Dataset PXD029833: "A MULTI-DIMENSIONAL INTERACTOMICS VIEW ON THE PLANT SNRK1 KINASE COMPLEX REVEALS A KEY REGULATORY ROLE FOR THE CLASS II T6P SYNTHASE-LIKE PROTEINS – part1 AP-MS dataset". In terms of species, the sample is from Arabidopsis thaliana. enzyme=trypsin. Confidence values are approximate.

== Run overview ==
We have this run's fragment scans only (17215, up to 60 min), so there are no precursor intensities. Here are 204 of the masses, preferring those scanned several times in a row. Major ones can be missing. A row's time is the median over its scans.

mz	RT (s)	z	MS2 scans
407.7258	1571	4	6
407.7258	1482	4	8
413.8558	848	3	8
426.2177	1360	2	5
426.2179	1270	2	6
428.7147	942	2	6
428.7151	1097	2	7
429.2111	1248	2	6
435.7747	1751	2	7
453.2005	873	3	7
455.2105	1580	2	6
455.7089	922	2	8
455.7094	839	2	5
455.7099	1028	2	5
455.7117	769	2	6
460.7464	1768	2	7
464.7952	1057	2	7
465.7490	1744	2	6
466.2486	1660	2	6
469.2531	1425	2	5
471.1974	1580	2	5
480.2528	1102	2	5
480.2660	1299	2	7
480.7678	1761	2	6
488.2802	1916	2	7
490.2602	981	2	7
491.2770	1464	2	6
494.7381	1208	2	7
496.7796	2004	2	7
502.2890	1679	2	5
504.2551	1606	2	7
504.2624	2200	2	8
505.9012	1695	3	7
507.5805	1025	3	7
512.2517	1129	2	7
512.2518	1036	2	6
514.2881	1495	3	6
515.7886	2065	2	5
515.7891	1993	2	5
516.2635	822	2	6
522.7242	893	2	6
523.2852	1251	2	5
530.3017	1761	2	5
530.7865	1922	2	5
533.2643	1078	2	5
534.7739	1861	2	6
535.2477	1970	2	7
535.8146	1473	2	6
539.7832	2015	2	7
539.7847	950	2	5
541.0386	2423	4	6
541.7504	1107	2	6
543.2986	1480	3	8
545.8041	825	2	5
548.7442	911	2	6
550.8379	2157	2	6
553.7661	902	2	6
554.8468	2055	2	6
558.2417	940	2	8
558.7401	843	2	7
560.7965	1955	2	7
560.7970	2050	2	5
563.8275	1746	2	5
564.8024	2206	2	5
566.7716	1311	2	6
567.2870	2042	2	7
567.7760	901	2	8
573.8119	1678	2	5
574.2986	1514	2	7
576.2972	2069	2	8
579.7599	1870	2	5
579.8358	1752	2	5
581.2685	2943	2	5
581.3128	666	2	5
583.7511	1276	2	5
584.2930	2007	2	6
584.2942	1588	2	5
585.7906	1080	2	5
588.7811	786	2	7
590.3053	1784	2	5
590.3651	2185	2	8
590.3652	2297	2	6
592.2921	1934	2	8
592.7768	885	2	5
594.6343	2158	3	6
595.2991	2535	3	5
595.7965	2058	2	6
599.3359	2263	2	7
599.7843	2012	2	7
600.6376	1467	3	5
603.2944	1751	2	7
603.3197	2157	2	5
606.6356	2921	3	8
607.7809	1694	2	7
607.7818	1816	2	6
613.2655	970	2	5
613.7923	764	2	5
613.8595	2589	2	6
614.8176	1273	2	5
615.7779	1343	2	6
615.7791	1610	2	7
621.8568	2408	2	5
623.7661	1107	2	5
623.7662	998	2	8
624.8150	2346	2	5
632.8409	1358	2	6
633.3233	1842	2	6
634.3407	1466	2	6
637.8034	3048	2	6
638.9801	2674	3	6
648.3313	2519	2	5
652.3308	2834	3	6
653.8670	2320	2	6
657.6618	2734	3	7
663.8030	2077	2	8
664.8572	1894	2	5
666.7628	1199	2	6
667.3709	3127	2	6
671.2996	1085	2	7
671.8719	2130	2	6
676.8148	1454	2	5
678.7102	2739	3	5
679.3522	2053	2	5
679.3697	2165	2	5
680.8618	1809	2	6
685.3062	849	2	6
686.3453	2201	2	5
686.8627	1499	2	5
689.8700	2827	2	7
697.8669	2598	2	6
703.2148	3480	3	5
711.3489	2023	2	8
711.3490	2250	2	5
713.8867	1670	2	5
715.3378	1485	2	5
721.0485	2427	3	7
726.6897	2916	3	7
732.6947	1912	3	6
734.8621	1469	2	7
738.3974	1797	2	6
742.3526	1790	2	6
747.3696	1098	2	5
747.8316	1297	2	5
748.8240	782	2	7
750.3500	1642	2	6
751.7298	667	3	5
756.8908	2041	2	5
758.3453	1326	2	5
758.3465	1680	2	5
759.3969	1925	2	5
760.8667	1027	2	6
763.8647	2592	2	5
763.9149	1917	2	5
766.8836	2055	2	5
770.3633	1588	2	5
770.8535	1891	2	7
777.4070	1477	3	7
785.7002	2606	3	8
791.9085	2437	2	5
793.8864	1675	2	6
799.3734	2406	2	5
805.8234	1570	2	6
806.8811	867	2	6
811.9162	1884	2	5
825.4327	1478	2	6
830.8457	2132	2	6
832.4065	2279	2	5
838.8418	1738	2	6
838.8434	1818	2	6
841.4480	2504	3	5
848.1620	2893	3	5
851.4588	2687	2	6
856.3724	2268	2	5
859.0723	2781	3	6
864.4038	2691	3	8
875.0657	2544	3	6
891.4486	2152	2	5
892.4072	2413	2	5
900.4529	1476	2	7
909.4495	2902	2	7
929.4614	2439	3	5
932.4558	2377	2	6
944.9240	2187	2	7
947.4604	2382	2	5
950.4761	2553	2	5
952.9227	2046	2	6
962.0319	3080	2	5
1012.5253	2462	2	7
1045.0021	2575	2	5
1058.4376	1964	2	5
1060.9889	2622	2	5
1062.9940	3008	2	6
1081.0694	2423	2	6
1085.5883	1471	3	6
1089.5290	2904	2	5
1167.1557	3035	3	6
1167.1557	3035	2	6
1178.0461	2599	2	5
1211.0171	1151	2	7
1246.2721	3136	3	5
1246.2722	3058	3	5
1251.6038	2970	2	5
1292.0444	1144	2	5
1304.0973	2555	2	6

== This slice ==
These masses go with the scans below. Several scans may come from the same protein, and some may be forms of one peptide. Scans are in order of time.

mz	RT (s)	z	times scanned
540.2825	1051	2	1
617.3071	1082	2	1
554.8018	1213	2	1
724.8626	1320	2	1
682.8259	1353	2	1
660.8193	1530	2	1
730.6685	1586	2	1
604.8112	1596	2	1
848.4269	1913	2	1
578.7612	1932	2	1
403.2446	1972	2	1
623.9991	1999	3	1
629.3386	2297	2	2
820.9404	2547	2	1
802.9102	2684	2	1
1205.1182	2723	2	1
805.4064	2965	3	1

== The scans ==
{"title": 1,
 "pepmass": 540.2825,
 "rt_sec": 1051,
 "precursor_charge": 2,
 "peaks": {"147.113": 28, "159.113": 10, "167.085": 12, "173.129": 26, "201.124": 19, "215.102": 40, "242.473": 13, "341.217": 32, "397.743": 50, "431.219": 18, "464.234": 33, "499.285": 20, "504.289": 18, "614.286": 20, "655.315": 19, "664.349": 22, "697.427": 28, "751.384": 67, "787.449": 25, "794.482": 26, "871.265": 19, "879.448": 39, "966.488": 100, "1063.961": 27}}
What it could be:
  ISQSSLTSEK [99%]
Protein: Uncharacterized protein (C24_LOCUS15019, A0A5S9XIU0)
Peaks accounted for: y1 (147.113), a2 (173.129), b2 (201.124), y8-H2O²⁺ (431.219), y4 (464.234), y6 (664.349), y7 (751.384), y8 (879.448), y9 (966.488)

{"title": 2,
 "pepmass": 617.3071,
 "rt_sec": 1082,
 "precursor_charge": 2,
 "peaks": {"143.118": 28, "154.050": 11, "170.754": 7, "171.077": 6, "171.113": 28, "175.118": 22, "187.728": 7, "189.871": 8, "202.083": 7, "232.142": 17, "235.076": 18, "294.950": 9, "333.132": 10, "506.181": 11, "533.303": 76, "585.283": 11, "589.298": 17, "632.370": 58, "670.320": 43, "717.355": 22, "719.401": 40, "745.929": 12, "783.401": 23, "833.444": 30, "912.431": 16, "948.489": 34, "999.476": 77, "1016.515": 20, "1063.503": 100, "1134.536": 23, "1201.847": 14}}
What it could be:
  VADDNSVSVTAR [99%]
Protein: Alpha-amylase 3, chloroplastic (AMY3, Q94A41)
Peaks accounted for: a2 (143.118), b2 (171.113), y1 (175.118), NS internal (202.083), y5 (533.303), y6 (632.370), y7 (719.401), y8 (833.444), y10 (1063.503), y11 (1134.536)

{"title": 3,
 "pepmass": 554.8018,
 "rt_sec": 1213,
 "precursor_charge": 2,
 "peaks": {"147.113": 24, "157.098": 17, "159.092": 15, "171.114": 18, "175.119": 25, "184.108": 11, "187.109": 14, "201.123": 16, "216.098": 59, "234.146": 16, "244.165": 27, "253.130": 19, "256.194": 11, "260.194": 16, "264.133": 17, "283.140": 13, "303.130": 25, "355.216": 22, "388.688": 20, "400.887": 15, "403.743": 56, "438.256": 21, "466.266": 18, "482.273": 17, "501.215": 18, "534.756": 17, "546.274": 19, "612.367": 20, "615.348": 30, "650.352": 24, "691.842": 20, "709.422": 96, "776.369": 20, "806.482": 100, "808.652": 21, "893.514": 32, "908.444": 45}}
What it could be:
  TNSPPPSALPK [99%]
Protein: Transmembrane protein (At1g10990, Q3EDE7)
Peaks accounted for: y1 (147.113), b2 (216.098), y2 (244.165), b3 (303.130), y7²⁺ (355.216), y8²⁺ (403.743), y9-H2O²⁺ (438.256), PPSAL internal (466.266), y6 (612.367), y7 (709.422), y8 (806.482), y9 (893.514)

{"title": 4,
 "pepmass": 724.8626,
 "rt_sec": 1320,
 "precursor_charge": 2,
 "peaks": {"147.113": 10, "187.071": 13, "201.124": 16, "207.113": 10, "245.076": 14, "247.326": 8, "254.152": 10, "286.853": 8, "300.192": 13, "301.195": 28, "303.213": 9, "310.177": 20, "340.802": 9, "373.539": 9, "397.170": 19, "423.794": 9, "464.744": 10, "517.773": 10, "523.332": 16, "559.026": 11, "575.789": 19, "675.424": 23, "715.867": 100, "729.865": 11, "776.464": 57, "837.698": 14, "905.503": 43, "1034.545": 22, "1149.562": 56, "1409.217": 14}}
What it could be:
  EGIDEETSTALRK [99%]
Protein: Peptidyl-prolyl cis-trans isomerase CYP40 (CYP40, Q9C566)
Peaks accounted for: y1 (147.113), b2 (187.071), DE internal (245.076), y2 (303.213), b4-H2O (397.170), y9²⁺ (517.773), parent-H2O²⁺ (715.867), y7 (776.464), y8 (905.503), y9 (1034.545), y10 (1149.562)

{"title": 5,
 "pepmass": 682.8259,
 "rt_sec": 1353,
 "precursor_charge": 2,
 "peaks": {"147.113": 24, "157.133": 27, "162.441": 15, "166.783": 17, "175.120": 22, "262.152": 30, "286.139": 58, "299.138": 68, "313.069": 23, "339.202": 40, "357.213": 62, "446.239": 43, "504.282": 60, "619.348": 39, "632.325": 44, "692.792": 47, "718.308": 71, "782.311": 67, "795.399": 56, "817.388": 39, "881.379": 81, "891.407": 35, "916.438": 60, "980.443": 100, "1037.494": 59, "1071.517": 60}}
What it could be:
  LDGVVVNGSM(ox)DSR [95%]
Protein: Cysteine desulfurase, mitochondrial (NIFS1, O49543)
Peaks accounted for: y1 (175.120), y2 (262.152), b3 (286.139), y7-CH4SO (718.308), y7 (782.311), y8 (881.379), y9 (980.443)

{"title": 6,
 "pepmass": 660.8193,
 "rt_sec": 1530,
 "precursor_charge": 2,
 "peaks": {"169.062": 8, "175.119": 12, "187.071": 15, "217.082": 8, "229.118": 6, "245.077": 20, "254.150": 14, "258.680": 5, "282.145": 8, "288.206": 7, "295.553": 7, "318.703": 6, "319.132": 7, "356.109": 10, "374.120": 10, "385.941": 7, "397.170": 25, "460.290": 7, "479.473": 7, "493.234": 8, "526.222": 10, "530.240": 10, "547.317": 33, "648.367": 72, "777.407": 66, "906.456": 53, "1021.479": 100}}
Compared with scan 4, this peptide measures about 128.09 Da lighter. Shared peaks include that scan's b2. Moved by the same mass: scan 4's y7 to 648.367 (y6 here), y8 to 777.407 (y7 here), y9 to 906.456 (y8 here), y10 to 1021.479 (y9 here).
What it could be:
  EGIDEETSTALR [99%]
Protein: Peptidyl-prolyl cis-trans isomerase CYP40 (CYP40, Q9C566)
Peaks accounted for: b2-H2O (169.062), y1 (175.119), b2 (187.071), DE-CO internal (217.082), ID internal (229.118), DE internal (245.077), b3-H2O (282.145), y2 (288.206), DEE-H2O internal (356.109), DEE internal (374.120), b4-H2O (397.170), y4 (460.290), b5-H2O (526.222), y5 (547.317), y6 (648.367), y7 (777.407), y8 (906.456), y9 (1021.479)

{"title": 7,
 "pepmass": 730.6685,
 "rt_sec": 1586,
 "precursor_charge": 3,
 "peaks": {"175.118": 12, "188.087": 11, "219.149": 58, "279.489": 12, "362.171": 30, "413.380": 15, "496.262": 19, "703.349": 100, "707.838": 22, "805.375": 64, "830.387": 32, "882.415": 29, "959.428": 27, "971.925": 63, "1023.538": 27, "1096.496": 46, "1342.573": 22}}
What it could be:
  VFDAM(ox)NASQIHEYGNPHSR selected as M+1 [90%]
Protein: Cysteine desulfurase, mitochondrial (NIFS1, O49543)
Peaks accounted for: y1 (175.118), a2 (219.149), b3 (362.171), y4 (496.262), y14²⁺ (805.375), y7 (830.387), y8 (959.428), y17²⁺ (971.925), y9 (1096.496), b12-NH3 (1342.573)

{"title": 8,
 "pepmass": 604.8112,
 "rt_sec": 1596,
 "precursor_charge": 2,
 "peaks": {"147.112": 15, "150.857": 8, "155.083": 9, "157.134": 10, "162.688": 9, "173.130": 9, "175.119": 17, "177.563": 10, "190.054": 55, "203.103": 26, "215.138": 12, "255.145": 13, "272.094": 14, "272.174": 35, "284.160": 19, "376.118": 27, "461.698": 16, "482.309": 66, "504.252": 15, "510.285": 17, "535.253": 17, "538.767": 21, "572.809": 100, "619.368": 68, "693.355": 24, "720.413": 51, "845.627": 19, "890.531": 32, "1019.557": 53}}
What it could be:
  (ac)-M(ox)EGITHPIPR [99%]
Protein: PHD finger protein ALFIN-LIKE 6 (AL6, Q8S8M9)
Peaks accounted for: y1 (175.119), b1 (190.054), IT internal (215.138), y2-NH3 (255.145), y2 (272.174), b3 (376.118), y4 (482.309), y9²⁺ (510.285), parent-CH4SO²⁺ (572.809), y5 (619.368), y6 (720.413), y8 (890.531), y9 (1019.557)

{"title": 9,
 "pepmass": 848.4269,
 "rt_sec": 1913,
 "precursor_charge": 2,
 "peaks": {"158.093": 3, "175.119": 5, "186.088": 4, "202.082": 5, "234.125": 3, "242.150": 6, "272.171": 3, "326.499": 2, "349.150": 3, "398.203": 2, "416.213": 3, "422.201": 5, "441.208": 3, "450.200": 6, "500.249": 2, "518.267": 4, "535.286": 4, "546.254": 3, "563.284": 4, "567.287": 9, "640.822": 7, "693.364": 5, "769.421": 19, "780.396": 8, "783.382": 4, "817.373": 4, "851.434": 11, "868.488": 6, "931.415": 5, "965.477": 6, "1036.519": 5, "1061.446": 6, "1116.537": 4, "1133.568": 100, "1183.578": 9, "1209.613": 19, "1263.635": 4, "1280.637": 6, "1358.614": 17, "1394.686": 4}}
What it could be:
  ITSNFPANASYNIQR [99%]
Protein: DNA gyrase subunit B, mitochondrial (GYRBM, Q94BZ7)
Peaks accounted for: y1-NH3 (158.093), y1 (175.119), AN internal (186.088), SN internal (202.082), IQ internal (242.150), SNF internal (349.150), b4-H2O (398.203), b4 (416.213), PANAS internal (441.208), TSNF internal (450.200), a5 (535.286), b5-NH3 (546.254), b5 (563.284), y10²⁺ (567.287), y11²⁺ (640.822), y5 (693.364), y6 (780.396), y7 (851.434), y8 (965.477), y9 (1036.519), y10-NH3 (1116.537), y10 (1133.568), y11 (1280.637), y12 (1394.686)

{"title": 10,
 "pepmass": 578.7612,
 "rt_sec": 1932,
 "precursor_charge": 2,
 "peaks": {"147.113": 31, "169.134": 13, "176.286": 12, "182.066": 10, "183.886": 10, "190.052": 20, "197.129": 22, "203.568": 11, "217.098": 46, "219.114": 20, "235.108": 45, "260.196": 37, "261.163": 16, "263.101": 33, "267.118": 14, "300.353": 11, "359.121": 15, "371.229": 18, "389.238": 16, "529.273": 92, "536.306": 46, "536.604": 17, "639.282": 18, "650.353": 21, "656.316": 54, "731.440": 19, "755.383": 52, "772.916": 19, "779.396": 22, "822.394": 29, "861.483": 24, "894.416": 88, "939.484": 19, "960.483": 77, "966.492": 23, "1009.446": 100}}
What it could be:
  FDDENFELK [99%]
Protein: Peptidyl-prolyl cis-trans isomerase CYP40 (CYP40, Q9C566)
Peaks accounted for: y1 (147.113), a2 (235.108), y2 (260.196), b2 (263.101), DEN internal (359.121), y3-H2O (371.229), y3 (389.238), y4 (536.306), y5 (650.353), y6 (779.396), y7 (894.416), y8 (1009.446)

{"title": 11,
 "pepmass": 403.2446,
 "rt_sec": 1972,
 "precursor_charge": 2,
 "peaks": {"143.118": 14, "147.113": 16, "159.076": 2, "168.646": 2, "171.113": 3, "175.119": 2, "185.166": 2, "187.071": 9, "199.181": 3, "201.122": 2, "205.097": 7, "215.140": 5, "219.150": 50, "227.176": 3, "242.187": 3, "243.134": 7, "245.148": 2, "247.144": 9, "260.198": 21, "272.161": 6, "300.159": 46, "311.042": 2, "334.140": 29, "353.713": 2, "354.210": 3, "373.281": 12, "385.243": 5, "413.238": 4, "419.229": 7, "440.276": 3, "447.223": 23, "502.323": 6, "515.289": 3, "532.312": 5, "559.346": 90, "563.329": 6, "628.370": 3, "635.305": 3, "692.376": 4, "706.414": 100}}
What it could be:
  VFGELIK [99%]
Protein: Pentatricopeptide repeat-containing protein At1g10270 (GRP23, Q9SY69) (or a close relative)
Peaks accounted for: y1 (147.113), GE-CO internal (159.076), GE internal (187.071), LI-CO internal (199.181), FG internal (205.097), EL-CO internal (215.140), a2 (219.150), LI internal (227.176), y2-H2O (242.187), EL internal (243.134), b2 (247.144), y2 (260.198), FGE internal (334.140), y6²⁺ (353.713), y3 (373.281), GELI internal (413.238), FGEL internal (447.223), y4 (502.323), y5 (559.346), y6 (706.414)

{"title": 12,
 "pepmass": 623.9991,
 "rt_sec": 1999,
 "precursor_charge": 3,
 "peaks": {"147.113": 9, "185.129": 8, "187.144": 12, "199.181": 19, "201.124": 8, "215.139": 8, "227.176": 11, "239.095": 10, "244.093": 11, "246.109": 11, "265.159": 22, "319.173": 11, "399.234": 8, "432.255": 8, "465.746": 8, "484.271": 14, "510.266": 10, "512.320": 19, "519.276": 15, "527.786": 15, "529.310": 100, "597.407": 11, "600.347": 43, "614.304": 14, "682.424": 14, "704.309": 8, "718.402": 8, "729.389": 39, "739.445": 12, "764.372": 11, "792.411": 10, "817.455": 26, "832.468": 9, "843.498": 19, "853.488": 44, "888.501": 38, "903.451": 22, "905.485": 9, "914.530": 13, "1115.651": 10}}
What it could be:
  RLEILGGNNSSEAPLSGR [99%]
Protein: THO complex subunit 4D (ALY4, Q6NQ72)
Peaks accounted for: IL-CO internal (199.181), LS internal (201.124), IL internal (227.176), y5²⁺ (265.159), y3 (319.173), b3 (399.234), y4 (432.255), b9²⁺ (484.271), b4 (512.320), b10-NH3²⁺ (519.276), b10²⁺ (527.786), y5 (529.310), y6 (600.347), b6 (682.424), y7 (729.389), b7 (739.445), b8 (853.488), y9 (903.451)

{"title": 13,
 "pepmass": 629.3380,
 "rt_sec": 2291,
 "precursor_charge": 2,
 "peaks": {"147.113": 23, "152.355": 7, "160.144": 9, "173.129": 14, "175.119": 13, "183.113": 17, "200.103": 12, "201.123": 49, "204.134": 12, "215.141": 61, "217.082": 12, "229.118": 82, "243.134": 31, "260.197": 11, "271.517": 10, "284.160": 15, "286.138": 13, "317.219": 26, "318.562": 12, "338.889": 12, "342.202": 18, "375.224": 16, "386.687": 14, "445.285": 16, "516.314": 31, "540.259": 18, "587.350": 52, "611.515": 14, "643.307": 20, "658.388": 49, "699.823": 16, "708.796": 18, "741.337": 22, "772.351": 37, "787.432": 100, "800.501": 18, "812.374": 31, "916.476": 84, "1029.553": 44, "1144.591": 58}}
What it could be:
  IDLEEAAAQLGK [99%]
Protein: Probable adenylate kinase 6, chloroplastic (At2g39270, Q84JF7)
Peaks accounted for: y1 (147.113), AQ internal (200.103), a2 (201.123), y2 (204.134), LE-CO internal (215.141), b2 (229.118), LE internal (243.134), y3 (317.219), b3 (342.202), y5 (516.314), y6 (587.350), y7 (658.388), y8 (787.432), y9 (916.476), y10 (1029.553), y11 (1144.591)

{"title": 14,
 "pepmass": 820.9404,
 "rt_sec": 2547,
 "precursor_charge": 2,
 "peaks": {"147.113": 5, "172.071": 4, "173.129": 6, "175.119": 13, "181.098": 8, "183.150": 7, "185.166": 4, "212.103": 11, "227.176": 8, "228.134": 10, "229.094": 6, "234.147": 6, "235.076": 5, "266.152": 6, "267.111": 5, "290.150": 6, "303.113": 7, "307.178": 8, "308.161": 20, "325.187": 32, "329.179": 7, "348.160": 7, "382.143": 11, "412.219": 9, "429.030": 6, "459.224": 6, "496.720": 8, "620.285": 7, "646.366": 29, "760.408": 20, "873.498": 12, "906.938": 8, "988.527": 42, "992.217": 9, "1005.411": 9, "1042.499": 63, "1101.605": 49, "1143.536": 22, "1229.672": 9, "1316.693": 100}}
What it could be:
  NPISQLDLNPNFIR [99%]
Protein: bZIP transcription factor 29 (BZIP29, Q8H1F0)
Peaks accounted for: y1 (175.119), b2 (212.103), LN internal (228.134), b3-H2O (307.178), b3-NH3 (308.161), b3 (325.187), ISQ internal (329.179), b4 (412.219), y5 (646.366), y6 (760.408), y7 (873.498), y8 (988.527), y9 (1101.605), y10 (1229.672), y11 (1316.693)

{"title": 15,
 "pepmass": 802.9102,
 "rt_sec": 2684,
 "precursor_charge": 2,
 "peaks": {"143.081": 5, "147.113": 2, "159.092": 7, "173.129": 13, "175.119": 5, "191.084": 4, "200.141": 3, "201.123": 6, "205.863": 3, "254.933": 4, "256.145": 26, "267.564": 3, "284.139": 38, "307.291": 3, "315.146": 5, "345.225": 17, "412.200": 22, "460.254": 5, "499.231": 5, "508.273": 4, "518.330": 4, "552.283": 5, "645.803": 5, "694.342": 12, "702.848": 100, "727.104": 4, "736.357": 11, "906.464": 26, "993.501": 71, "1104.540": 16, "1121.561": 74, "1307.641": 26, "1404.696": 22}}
What it could be:
  SLPWQSGLFEDGLR [99%]
Protein: THO complex subunit 4D (ALY4, Q6NQ72)
Peaks accounted for: W immonium (159.092), a2 (173.129), y1 (175.119), b2 (201.123), PW-CO internal (256.145), PW internal (284.139), WQ internal (315.146), y3 (345.225), PWQ internal (412.200), y4 (460.254), PWQS internal (499.231), y10-H2O²⁺ (552.283), y11-NH3²⁺ (645.803), y12-NH3²⁺ (694.342), y12²⁺ (702.848), y6 (736.357), y8 (906.464), y9 (993.501), y10-NH3 (1104.540), y10 (1121.561), y11 (1307.641), y12 (1404.696)

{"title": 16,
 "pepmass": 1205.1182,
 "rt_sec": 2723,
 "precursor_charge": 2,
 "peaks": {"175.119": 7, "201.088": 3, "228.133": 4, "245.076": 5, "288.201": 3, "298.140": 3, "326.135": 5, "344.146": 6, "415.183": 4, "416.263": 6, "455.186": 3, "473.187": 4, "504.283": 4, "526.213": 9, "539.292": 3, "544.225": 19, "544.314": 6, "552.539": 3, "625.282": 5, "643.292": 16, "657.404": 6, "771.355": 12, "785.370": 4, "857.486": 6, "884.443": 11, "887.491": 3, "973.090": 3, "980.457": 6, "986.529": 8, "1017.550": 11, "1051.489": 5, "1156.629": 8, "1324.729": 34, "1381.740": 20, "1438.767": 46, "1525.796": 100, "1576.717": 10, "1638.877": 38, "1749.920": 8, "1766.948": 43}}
What it could be:
  EDVEAVQISGGPAGLEAELQQLR [99%]
Protein: Vacuolar-sorting protein BRO1 (BRO1, F4HXZ1)
Peaks accounted for: y1 (175.119), EA internal (201.088), VQ internal (228.133), b2 (245.076), y2 (288.201), b3-H2O (326.135), b3 (344.146), DVEA internal (415.183), y3 (416.263), b4 (473.187), b5-H2O (526.213), b5 (544.225), y4 (544.314), b6-H2O (625.282), b6 (643.292), y5 (657.404), b7 (771.355), y7 (857.486), b8 (884.443), y8 (986.529), y10 (1156.629), y12 (1324.729), y13 (1381.740), y14 (1438.767), y15 (1525.796), y16 (1638.877), y17-NH3 (1749.920), y17 (1766.948)

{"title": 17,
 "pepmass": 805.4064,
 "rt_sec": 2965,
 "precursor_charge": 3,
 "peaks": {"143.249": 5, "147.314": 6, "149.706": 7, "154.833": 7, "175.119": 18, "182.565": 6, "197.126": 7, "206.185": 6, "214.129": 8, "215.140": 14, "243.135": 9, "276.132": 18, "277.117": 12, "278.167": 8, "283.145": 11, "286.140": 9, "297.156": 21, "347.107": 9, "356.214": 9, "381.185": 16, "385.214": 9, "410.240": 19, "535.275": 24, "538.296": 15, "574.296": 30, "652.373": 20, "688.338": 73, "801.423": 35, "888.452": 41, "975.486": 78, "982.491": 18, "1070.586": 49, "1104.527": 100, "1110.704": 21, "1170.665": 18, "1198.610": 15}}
What it could be:
  GAPAQLIEAMNTLESSINGNLDR [90%]
Protein: Vacuolar-sorting protein BRO1 (BRO1, F4HXZ1)
Peaks accounted for: y1 (175.119), TL-H2O internal (197.126), TL internal (215.140), IE internal (243.135), b4 (297.156), PAQL internal (410.240), b6 (538.296), y5 (574.296), y6 (688.338), y7 (801.423), y8 (888.452), y9 (975.486), y10 (1104.527)

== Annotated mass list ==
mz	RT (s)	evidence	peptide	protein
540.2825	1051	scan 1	ISQSSLTSEK	Uncharacterized protein (A0A5S9XIU0)
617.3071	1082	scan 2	VADDNSVSVTAR	AMY3
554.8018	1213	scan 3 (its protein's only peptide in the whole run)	TNSPPPSALPK	Transmembrane protein (Q3EDE7) (rests on one peptide)
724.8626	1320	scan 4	EGIDEETSTALRK	CYP40
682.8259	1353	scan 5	LDGVVVNGSM(ox)DSR	NIFS1
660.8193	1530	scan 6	EGIDEETSTALR	CYP40
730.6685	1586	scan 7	VFDAM(ox)NASQIHEYGNPHSR selected as M+1	NIFS1
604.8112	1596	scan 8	(ac)-M(ox)EGITHPIPR	AL6
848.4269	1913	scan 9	ITSNFPANASYNIQR	GYRBM
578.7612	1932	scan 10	FDDENFELK	CYP40
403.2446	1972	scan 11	VFGELIK	GRP23 (or a close relative)
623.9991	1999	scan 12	RLEILGGNNSSEAPLSGR	ALY4
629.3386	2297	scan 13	IDLEEAAAQLGK	At2g39270
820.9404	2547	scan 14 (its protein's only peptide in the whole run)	NPISQLDLNPNFIR	BZIP29 (rests on one peptide)
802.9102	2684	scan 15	SLPWQSGLFEDGLR	ALY4
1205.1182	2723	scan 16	EDVEAVQISGGPAGLEAELQQLR	BRO1
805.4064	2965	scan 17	GAPAQLIEAMNTLESSINGNLDR	BRO1

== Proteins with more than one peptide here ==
- Scans 4, 6 and 10: 3 peptides of Peptidyl-prolyl cis-trans isomerase CYP40 (CYP40, Q9C566). These scans cover residues 91-99 and 249-261 of its 361 residues.
- Scans 5 and 7: 2 peptides of Cysteine desulfurase, mitochondrial (NIFS1, O49543). These scans cover residues 69-87 and 333-345 of its 453 residues.
- Scans 12 and 15: 2 peptides of THO complex subunit 4D (ALY4, Q6NQ72). These scans cover residues 69-82 and 164-181 of its 288 residues.
- Scans 16 and 17: 2 peptides of Vacuolar-sorting protein BRO1 (BRO1, F4HXZ1). These scans cover residues 299-321 and 431-453 of its 846 residues.